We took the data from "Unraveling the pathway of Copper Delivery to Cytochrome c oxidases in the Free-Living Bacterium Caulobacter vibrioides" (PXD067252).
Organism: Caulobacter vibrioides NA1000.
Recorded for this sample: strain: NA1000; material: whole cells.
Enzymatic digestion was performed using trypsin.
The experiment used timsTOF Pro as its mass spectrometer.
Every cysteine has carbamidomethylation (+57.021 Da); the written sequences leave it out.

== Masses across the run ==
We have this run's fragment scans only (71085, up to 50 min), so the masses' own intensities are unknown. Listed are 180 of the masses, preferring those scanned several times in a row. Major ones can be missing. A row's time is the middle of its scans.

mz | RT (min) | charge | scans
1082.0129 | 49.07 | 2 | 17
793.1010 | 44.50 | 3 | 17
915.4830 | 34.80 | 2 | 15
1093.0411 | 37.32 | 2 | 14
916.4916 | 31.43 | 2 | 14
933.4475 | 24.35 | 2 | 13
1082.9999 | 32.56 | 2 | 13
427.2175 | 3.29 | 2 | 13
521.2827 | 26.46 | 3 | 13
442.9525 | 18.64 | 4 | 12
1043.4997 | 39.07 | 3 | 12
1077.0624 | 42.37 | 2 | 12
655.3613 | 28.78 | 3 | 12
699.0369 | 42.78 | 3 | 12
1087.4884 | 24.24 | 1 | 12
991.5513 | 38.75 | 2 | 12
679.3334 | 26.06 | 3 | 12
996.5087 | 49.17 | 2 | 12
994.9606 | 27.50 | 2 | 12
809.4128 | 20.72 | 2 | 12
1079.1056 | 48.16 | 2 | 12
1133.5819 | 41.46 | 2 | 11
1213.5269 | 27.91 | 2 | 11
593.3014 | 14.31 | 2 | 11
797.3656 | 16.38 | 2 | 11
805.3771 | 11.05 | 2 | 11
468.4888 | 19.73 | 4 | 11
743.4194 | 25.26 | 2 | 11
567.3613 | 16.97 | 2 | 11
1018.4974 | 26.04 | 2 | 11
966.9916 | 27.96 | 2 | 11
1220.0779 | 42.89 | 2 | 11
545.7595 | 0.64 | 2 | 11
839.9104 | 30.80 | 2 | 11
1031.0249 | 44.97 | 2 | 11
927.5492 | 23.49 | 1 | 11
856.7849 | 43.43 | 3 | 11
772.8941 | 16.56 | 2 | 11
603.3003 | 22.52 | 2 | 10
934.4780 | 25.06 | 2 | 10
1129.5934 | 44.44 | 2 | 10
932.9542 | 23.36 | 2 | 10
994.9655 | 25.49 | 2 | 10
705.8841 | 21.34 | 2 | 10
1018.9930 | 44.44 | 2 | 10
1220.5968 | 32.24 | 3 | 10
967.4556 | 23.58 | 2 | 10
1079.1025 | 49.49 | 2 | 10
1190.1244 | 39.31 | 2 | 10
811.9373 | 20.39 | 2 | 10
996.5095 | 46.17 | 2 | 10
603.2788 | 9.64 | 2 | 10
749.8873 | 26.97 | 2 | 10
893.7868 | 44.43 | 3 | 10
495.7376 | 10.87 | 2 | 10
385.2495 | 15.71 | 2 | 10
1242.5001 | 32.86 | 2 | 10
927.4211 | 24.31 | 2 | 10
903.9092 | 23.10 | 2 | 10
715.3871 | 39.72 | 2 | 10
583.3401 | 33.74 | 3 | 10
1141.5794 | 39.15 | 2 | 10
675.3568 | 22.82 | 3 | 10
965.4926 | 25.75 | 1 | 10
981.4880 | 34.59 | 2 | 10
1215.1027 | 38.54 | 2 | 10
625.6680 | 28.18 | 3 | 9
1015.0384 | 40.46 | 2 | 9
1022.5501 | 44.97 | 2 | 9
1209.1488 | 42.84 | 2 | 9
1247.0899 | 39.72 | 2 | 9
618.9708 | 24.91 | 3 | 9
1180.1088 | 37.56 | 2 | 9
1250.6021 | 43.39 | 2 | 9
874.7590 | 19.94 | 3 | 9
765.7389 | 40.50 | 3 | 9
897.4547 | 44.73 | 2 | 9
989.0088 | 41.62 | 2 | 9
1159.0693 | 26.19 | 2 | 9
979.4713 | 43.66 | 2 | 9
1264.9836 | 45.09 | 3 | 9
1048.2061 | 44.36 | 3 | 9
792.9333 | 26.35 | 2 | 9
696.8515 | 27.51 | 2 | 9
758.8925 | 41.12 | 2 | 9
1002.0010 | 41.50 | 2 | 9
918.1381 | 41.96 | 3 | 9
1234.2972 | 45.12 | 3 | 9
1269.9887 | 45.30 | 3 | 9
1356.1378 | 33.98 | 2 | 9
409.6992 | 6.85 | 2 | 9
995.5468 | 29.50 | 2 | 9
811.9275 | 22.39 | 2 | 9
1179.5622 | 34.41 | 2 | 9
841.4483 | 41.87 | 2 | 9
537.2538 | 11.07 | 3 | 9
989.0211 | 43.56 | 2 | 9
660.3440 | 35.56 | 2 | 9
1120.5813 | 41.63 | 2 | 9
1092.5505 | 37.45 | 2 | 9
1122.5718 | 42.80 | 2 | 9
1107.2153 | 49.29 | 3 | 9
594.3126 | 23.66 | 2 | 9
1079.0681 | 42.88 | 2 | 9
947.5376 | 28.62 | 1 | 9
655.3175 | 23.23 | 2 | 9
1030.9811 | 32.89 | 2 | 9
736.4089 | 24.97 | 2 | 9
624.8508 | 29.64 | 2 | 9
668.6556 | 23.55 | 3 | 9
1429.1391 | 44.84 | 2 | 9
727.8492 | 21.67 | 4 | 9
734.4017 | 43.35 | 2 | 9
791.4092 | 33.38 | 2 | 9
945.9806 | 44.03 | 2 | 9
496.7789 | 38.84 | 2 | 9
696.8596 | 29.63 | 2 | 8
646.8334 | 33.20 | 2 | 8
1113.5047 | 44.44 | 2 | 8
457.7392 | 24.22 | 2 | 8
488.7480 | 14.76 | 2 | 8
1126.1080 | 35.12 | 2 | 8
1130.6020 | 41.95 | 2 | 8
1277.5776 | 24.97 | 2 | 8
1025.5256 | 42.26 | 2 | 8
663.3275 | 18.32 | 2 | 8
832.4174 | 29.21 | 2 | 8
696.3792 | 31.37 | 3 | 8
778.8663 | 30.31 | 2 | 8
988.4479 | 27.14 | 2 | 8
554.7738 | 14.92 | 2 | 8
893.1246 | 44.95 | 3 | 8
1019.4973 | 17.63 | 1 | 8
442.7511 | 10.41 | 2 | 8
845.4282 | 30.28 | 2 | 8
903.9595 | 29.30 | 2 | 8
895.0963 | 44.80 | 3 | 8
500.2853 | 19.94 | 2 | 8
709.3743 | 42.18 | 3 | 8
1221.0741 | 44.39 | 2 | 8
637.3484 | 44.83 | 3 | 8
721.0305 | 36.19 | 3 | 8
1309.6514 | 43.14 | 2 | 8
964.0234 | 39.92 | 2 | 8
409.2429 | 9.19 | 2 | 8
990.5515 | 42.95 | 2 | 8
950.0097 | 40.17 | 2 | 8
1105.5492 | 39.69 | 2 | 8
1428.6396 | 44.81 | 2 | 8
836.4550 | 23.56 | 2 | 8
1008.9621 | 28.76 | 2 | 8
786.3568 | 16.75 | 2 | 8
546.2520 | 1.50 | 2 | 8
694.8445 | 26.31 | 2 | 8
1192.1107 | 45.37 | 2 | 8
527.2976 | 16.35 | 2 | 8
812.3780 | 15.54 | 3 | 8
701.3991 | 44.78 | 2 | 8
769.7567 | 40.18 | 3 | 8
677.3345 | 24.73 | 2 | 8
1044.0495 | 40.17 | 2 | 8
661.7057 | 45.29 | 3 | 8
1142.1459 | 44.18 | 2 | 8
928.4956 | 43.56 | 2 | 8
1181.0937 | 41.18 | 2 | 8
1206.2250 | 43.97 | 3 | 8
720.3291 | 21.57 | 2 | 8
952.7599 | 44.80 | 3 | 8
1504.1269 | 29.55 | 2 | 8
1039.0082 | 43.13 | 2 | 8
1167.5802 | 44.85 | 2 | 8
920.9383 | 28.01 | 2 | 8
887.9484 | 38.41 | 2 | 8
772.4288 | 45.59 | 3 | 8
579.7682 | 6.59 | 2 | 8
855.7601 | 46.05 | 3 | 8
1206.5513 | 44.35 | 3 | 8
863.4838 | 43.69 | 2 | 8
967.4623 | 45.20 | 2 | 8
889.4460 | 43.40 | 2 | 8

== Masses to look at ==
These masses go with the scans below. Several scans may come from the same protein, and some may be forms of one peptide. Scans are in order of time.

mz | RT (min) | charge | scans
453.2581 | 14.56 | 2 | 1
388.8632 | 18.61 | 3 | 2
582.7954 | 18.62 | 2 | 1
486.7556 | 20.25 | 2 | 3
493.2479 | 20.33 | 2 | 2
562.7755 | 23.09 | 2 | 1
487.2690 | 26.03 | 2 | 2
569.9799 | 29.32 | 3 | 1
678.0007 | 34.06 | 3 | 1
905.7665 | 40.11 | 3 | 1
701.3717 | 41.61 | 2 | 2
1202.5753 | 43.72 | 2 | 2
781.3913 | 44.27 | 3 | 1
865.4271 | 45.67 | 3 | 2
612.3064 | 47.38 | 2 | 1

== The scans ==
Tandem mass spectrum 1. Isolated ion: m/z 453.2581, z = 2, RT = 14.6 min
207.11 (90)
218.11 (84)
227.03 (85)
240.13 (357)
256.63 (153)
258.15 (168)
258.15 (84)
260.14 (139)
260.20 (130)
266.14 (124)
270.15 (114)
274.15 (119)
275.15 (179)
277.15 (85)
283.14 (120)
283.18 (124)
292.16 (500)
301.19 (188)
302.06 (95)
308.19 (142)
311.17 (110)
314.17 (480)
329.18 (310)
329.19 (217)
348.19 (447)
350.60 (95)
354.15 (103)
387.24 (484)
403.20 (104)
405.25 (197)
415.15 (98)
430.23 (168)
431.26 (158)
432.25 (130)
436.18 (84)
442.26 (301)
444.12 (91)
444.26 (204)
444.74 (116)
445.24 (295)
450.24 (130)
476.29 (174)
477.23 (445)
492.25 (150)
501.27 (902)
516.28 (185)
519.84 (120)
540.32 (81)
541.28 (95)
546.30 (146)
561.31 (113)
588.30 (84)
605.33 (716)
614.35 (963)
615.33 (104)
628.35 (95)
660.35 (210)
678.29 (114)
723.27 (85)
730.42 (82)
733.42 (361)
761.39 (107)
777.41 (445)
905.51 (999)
Fragment matches: 301.19: y3 | 430.23: y4 | 501.27: y5 | 614.35: y6 | 777.41: y7 | 292.16: b2 | 405.25: b3 | 476.29: b4 | 605.33: b5 | 733.42: b6 | 283.18: y3-H2O | 274.15: b2-H2O | 387.24: b3-H2O | 588.30: b5-NH3 | 444.26: prec-H2O++ | 444.74: prec-NH3++ | 905.51: prec | 314.17: internal-LAE | 348.19: internal-YLA | 442.26: internal-LAEK | 477.23: internal-YLAE
Match: KYLAEKPG [0.99]

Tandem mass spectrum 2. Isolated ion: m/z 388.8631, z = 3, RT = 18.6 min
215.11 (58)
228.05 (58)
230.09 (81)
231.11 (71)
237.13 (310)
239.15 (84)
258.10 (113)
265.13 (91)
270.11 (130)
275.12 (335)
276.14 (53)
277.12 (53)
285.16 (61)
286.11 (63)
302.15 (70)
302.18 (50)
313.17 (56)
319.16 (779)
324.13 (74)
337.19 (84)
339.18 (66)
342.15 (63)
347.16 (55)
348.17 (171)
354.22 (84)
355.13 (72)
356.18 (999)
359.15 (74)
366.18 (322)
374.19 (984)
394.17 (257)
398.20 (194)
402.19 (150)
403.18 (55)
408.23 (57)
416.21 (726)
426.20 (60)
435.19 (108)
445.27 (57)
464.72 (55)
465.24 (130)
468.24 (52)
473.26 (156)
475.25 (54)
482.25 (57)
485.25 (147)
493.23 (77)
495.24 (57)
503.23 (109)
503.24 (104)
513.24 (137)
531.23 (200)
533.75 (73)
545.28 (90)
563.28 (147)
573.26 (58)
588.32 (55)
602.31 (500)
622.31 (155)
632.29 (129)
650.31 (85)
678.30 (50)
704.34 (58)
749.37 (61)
Fragment matches: 319.16: y3 | 416.21: y4 | 563.28: y5 | 464.72: y8++ | 237.13: b2 | 374.19: b3 | 473.26: b4 | 602.31: b5 | 749.37: b6 | 398.20: y4-H2O | 545.28: y5-H2O | 356.18: b3-H2O | 366.18: b6-H2O++ | 445.27: a4 | 270.11: internal-PDG | 275.12: internal-HH | 277.12: internal-EF | 513.24: internal-HVEF
Match: VHHVEFPDGK [0.98]

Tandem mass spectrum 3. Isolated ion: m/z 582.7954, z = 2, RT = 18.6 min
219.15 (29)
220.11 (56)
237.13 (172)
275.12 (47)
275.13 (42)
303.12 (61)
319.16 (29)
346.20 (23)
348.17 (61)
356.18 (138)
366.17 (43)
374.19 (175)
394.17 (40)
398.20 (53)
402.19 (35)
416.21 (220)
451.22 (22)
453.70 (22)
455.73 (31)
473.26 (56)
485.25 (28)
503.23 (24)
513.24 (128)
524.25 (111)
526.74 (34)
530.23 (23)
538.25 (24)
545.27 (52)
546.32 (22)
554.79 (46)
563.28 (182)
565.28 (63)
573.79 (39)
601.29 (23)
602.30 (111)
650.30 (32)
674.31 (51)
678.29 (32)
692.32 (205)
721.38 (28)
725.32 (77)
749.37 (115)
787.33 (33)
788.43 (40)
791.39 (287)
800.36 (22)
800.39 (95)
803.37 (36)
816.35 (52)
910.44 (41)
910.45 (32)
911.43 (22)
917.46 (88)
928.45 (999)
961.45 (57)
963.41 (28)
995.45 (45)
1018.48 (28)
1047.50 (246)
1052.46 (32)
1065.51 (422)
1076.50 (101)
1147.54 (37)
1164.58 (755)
Same neutral mass as scan 2, in a different charge state and at about the same time. Recurring here: that scan's b2, b3, b4, b5, b6, y3, y4 and y5.
Fragment matches: 319.16: y3 | 416.21: y4 | 563.28: y5 | 692.32: y6 | 791.39: y7 | 928.45: y8 | 1065.51: y9 | 237.13: b2 | 374.19: b3 | 473.26: b4 | 602.30: b5 | 749.37: b6 | 961.45: b8 | 1018.48: b9 | 398.20: y4-H2O | 545.27: y5-H2O | 674.31: y6-H2O | 910.44: y8-H2O | 911.43: y8-NH3 | 455.73: y8-H2O++ | 1047.50: y9-H2O | 524.25: y9-H2O++ | 356.18: b3-H2O | 346.20: a3 | 721.38: a6 | 573.79: prec-H2O++ | 1164.58: prec | 275.13: internal-HH | 348.17: internal-HVE-H2O | 366.17: internal-HVE | 513.24: internal-HVEF
Match: VHHVEFPDGK [0.99]

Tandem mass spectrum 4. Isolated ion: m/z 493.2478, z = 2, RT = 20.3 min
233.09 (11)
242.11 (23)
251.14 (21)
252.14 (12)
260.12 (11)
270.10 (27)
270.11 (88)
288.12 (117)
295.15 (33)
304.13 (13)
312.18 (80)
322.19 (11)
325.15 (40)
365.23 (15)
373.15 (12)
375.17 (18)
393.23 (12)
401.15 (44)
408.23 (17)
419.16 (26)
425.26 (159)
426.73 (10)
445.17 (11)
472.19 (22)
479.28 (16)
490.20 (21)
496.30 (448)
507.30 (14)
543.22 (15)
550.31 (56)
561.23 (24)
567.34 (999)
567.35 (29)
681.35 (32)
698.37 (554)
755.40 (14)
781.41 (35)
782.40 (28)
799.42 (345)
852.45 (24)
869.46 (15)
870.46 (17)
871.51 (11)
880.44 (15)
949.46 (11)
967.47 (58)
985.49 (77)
Fragment matches: 312.18: y2 | 425.26: y3 | 496.30: y4 | 567.34: y5 | 698.37: y6 | 799.42: y7 | 870.46: y8 | 288.12: b3 | 419.16: b4 | 490.20: b5 | 561.23: b6 | 295.15: y2-NH3 | 408.23: y3-NH3 | 479.28: y4-NH3 | 550.31: y5-NH3 | 681.35: y6-NH3 | 781.41: y7-H2O | 782.40: y7-NH3 | 852.45: y8-H2O | 426.73: y8-H2O++ | 270.11: b3-H2O | 401.15: b4-H2O | 472.19: b5-H2O | 543.22: b6-H2O | 260.12: a3 | 985.49: prec | 233.09: internal-TM | 304.13: internal-ATM | 322.19: internal-ALH | 375.17: internal-ATMA | 393.23: internal-AALH
Match: DATMAALHR [0.99]

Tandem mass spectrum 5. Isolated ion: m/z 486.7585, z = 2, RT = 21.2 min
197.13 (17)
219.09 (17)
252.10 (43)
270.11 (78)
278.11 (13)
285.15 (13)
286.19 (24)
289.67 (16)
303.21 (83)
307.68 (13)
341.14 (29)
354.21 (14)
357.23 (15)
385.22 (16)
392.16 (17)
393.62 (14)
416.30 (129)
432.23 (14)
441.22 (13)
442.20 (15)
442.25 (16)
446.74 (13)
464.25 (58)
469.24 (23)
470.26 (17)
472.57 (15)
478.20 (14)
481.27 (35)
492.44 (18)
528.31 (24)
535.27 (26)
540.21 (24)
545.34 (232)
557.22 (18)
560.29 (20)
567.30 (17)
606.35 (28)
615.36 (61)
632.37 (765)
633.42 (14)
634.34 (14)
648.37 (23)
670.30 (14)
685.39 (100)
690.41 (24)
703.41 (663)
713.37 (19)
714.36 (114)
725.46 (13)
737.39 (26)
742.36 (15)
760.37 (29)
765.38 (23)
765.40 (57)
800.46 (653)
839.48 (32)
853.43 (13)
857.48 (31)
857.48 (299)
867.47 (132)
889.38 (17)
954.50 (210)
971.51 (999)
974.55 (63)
Fragment matches: 303.21: y2 | 416.30: y3 | 545.34: y4 | 632.37: y5 | 703.41: y6 | 800.46: y7 | 857.48: y8 | 270.11: b3 | 341.14: b4 | 557.22: b6 | 670.30: b7 | 286.19: y2-NH3 | 528.31: y4-NH3 | 307.68: y5-H2O++ | 685.39: y6-H2O | 839.48: y8-H2O | 252.10: b3-H2O
Match: DGPASELKR [0.99]

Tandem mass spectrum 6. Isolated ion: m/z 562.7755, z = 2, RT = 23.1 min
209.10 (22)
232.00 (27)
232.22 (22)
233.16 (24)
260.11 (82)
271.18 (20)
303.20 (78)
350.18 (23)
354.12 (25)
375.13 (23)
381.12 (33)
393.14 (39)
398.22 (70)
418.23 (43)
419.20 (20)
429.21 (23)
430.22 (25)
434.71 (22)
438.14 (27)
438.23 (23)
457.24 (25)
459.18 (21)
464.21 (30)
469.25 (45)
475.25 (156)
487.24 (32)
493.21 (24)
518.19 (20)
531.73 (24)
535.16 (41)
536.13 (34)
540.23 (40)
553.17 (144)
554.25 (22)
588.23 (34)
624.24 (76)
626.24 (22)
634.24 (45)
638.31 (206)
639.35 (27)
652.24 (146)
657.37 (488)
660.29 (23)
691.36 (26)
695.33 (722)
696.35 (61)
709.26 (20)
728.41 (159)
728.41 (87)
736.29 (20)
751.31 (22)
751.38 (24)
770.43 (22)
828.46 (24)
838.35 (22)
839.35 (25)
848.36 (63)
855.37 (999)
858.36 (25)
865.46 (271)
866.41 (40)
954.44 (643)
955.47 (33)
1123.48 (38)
Fragment matches: 303.20: y3 | 418.23: y4 | 475.25: y5 | 638.31: y6 | 695.33: y7 | 855.37: y8 | 954.44: y9 | 430.22: b4 | 487.24: b5 | 457.24: y5-H2O | 838.35: y8-NH3 | 554.25: prec-NH3++ | 260.11: internal-VC | 381.12: internal-CGY | 393.14: internal-GYGD | 438.14: internal-CGYG
Match: AVVCGYGDVGK [0.99]

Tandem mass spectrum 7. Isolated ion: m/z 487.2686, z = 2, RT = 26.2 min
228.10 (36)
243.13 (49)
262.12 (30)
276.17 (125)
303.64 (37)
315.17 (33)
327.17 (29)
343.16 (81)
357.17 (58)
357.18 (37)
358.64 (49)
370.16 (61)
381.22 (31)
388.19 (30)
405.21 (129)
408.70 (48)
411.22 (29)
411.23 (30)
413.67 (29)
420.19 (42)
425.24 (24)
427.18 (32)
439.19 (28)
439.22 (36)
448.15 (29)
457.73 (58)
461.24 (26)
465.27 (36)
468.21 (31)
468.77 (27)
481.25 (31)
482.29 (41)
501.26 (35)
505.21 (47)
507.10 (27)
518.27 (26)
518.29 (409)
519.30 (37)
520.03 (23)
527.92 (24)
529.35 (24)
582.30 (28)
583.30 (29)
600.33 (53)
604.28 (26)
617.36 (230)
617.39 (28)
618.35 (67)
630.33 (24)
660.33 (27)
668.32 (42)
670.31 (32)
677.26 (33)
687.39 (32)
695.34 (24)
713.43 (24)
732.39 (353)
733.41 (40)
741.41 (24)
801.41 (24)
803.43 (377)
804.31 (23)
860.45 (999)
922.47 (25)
Fragment matches: 276.17: y2 | 405.21: y3 | 518.29: y4 | 617.36: y5 | 732.39: y6 | 803.43: y7 | 860.45: y8 | 357.18: b4 | 501.26: y4-NH3 | 600.33: y5-NH3 | 243.13: internal-IE
Match: IGADVIETR [0.99]

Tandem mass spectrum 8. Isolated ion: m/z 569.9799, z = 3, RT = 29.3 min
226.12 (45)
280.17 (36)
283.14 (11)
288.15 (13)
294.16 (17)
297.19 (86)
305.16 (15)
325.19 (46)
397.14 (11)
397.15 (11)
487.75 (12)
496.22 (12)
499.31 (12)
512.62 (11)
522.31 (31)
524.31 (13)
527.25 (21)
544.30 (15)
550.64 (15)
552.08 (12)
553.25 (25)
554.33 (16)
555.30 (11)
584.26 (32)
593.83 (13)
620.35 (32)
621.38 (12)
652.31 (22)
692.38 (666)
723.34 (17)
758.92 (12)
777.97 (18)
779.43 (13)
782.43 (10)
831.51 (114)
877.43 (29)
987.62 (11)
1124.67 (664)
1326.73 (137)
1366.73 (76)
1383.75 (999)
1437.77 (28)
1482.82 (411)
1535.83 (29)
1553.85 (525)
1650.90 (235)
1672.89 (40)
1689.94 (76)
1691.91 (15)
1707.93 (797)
Fragment matches: 522.31: y4 | 621.38: y5 | 831.51: y7 | 987.62: y8 | 1124.67: y9 | 620.35: y10++ | 1326.73: y11 | 1383.75: y12 | 692.38: y12++ | 1482.82: y13 | 1553.85: y14 | 1650.90: y15 | 226.12: b3 | 325.19: b4 | 584.26: b7 | 877.43: b9 | 487.75: b10++ | 593.83: b12++ | 305.16: y2-NH3 | 554.33: y9-NH3++ | 1366.73: y12-NH3 | 1535.83: y14-H2O | 297.19: a4 | 1707.93: prec | 527.25: internal-PAVGSD
Match: GPAVGSDHRPIVVTFR [0.99]

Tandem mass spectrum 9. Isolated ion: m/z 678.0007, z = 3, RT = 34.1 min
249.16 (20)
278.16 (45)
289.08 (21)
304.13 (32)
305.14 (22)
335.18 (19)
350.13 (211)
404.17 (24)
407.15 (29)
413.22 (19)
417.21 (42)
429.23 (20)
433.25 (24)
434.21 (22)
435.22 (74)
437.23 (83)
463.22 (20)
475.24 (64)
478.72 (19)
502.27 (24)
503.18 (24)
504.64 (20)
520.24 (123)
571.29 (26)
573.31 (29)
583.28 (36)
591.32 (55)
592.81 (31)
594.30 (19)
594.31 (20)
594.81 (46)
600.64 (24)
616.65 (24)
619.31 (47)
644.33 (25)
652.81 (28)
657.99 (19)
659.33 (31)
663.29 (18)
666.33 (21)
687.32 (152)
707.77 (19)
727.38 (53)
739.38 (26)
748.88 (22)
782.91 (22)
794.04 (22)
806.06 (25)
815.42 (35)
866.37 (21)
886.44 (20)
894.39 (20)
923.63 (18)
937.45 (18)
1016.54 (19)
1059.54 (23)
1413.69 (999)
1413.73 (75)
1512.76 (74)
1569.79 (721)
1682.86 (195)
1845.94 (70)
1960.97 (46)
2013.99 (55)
Fragment matches: 475.24: y3 | 687.32: y5 | 815.42: y6 | 1059.54: y8 | 594.30: y10++ | 1413.69: y12 | 1512.76: y13 | 1569.79: y14 | 1682.86: y15 | 1845.94: y16 | 1960.97: y17 | 350.13: b3 | 463.22: b4 | 520.24: b5 | 619.31: b6 | 435.22: a4 | 433.25: internal-YIGV
Match: ADYIGVPEAGPFKPDHYR [0.99]

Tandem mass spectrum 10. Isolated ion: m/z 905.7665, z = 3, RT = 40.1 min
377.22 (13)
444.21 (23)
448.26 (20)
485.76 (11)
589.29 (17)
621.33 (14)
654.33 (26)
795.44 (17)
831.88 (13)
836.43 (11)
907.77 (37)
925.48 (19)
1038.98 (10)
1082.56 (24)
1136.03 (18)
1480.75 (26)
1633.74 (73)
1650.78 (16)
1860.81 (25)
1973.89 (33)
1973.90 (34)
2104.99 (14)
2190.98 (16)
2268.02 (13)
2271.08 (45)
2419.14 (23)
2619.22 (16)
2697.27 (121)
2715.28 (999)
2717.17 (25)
Fragment matches: 377.22: y3 | 448.26: y4 | 795.44: y7 | 1633.74: y14 | 444.21: b4 | 1082.56: b10 | 654.33: b12++ | 831.88: b15++ | 2104.99: b19 | 2268.02: b20 | 836.43: b8-H2O | 1973.89: b18-H2O | 2715.28: prec
Match: AEKDPSILNNPQN[-17.0265]EEEEALYAVMK [0.35]; else anything else [0.65]

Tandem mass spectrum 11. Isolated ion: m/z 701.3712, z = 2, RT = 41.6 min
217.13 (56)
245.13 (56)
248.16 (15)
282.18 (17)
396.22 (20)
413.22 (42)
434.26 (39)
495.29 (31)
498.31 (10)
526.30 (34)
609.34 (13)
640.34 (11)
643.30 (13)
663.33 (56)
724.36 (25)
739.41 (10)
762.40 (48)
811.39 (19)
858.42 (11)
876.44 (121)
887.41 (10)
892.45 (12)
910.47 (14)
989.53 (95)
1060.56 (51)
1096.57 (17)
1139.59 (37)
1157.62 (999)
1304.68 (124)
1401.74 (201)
Fragment matches: 248.16: y2 | 434.26: y4 | 663.33: y6 | 762.40: y7 | 876.44: y8 | 989.53: y9 | 1060.56: y10 | 1157.62: y11 | 1304.68: y12 | 245.13: b2 | 413.22: b4 | 526.30: b5 | 640.34: b6 | 739.41: b7 | 858.42: y8-H2O | 1139.59: y11-H2O | 217.13: a2 | 498.31: a5 | 1401.74: prec | 282.18: internal-PAI | 396.22: internal-PAIN | 495.29: internal-PAINV | 609.34: internal-PAINVN
Match: PFPAINVNDSVTK [0.99]

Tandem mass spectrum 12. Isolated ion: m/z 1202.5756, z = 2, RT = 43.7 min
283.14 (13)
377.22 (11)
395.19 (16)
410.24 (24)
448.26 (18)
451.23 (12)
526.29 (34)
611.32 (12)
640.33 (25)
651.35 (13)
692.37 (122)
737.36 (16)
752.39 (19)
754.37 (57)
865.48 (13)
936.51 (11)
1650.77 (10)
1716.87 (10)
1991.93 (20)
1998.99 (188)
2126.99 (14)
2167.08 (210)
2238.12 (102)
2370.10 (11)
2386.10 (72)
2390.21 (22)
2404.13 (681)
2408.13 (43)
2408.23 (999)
Fragment matches: 377.22: y3 | 448.26: y4 | 611.32: y5 | 1650.77: y14 | 1991.93: y17 | 526.29: b5 | 640.33: b6 | 754.37: b7 | 2126.99: b19 | 395.19: b4-H2O | 737.36: b7-NH3 | 2404.13: prec
Match: DPSILNNPQNEEEEALYAVMK [0.90]

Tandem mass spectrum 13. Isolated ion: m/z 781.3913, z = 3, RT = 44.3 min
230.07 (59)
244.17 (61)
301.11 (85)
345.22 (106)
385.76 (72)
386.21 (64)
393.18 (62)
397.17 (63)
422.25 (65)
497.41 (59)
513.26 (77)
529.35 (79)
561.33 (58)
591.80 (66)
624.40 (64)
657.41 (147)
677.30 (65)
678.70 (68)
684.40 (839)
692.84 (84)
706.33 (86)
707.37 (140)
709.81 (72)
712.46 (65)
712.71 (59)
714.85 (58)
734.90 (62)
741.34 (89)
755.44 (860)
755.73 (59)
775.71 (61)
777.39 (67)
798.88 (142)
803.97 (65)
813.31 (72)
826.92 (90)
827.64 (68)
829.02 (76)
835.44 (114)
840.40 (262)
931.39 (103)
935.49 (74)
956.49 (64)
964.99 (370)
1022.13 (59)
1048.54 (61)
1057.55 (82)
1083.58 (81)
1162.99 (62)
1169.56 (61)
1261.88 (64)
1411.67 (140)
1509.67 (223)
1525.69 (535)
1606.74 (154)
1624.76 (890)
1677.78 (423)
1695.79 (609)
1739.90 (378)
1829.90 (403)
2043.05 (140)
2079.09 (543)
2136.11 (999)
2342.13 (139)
Fragment matches: 345.22: y3 | 529.35: y5 | 657.41: y6 | 835.44: y15++ | 1829.90: y16 | 964.99: y17++ | 230.07: b2 | 301.11: b3 | 513.26: b5 | 1083.58: y10-H2O | 826.92: y15-NH3++ | 956.49: y17-NH3++ | 1048.54: y19-NH3++ | 397.17: b4-NH3 | 775.71: prec-NH3+++
Match: NN[+0.9840]AIVCNIGHFDSEIQIAGLR [0.70]; else N[+0.9840]NAIVCNIGHFDSEIQIAGLR [0.15]; else anything else [0.15]
Localization is not certain.

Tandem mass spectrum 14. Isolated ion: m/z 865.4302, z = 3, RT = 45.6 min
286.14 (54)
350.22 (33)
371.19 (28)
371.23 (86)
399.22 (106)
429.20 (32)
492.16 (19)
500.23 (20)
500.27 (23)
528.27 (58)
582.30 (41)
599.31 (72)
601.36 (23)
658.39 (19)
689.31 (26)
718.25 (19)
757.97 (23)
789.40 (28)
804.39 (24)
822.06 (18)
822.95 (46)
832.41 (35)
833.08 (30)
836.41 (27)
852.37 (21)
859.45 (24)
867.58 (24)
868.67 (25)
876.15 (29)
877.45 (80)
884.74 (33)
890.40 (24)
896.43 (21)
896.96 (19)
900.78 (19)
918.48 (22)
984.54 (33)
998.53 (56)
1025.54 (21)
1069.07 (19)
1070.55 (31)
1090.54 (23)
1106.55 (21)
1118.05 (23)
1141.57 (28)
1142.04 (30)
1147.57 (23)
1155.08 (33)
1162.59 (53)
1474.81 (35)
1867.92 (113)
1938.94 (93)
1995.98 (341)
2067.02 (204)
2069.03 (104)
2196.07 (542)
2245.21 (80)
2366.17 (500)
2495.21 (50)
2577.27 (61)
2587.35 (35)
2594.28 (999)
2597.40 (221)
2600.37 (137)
Fragment matches: 601.36: y5 | 658.39: y6 | 918.48: y8 | 1162.59: y10 | 1474.81: y13 | 1867.92: y16 | 1938.94: y17 | 1995.98: y18 | 2067.02: y19 | 2196.07: y20 | 1155.08: y21++ | 2366.17: y22 | 2495.21: y23 | 832.41: y23+++ | 286.14: b3 | 399.22: b4 | 528.27: b5 | 599.31: b6 | 371.23: a4 | 500.27: a5 | 2594.28: prec | 371.19: internal-GIEA
Match: VEGIEAGADDYLAKPFEMGELLAR [0.99]

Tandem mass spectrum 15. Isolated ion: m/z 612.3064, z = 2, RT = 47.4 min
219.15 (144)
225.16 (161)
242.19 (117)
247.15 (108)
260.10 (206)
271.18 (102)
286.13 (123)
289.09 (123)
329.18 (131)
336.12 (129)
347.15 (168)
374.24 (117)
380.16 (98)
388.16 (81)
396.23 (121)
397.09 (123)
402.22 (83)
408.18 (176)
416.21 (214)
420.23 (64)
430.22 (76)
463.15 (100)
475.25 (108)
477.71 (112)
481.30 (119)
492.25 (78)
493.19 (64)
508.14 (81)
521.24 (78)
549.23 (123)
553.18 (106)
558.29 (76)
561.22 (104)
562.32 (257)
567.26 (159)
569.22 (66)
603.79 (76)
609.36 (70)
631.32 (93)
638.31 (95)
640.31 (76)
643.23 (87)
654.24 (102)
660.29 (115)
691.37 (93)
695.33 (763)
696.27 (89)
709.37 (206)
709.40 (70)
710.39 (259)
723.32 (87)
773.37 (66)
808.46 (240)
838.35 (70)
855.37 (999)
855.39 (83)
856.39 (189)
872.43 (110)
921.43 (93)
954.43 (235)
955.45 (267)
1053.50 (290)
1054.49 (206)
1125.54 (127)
Compared with scan 6, the neutral mass is about 99.06 Da heavier. Recurring here: that scan's y5, y6, y7, y8 and y9.
Fragment matches: 475.25: y5 | 638.31: y6 | 695.33: y7 | 855.37: y8 | 954.43: y9 | 477.71: y9++ | 1053.50: y10 | 921.43: b9 | 838.35: y8-NH3 | 242.19: a3 | 603.79: prec-NH3++ | 336.12: internal-YGD
Match: VAVVCGYGDVGK [0.99]

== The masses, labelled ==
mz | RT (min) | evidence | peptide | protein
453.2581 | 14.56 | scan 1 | KYLAEKPG | ahcY
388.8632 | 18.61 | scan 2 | VHHVEFPDGK | ahcY
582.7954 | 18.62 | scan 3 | VHHVEFPDGK | ahcY
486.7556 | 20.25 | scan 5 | DGPASELKR | phnC
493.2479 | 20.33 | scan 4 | DATMAALHR | phnC
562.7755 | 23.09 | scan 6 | AVVCGYGDVGK | ahcY
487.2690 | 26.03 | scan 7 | IGADVIETR | Two-component response regulator (A0A0H3C740)
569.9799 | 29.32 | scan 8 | GPAVGSDHRPIVVTFR | Endonuclease/exonuclease/phosphatase family protein (A0A0H3C8H1)
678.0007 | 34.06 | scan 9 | ADYIGVPEAGPFKPDHYR | ahcY
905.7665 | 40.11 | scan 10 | AEKDPSILNNPQN[-17.0265]EEEEALYAVMK (only a guess) | ahcY, if the peptide is right
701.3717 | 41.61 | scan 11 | PFPAINVNDSVTK | ahcY
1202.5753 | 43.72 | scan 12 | DPSILNNPQNEEEEALYAVMK | ahcY
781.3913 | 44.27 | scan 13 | NN[+0.9840]AIVCNIGHFDSEIQIAGLR (site uncertain) | ahcY
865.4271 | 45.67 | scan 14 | VEGIEAGADDYLAKPFEMGELLAR | Two-component response regulator (A0A0H3C740)
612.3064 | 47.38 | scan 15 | VAVVCGYGDVGK | ahcY

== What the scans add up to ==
- Scans 1, 2, 3, 6, 9, 11, 12, 13 and 15: 8 peptides of Adenosylhomocysteinase (ahcY, Q9ABH0). These scans cover residues 146-174, 207-219, 248-259, 325-345, 356-365 and 445-462 of its 463 residues. Scan 10 may belong here too.
- Scans 4 and 5: 2 peptides of Phosphonates import ATP-binding protein PhnC (phnC, Q9AB70). These scans cover residues 132-140 and 235-243 of its 264 residues.
- Scans 7 and 14: 2 peptides of Two-component response regulator (CCNA_01362, A0A0H3C740). These scans cover residues 89-112 and 202-210 of its 222 residues.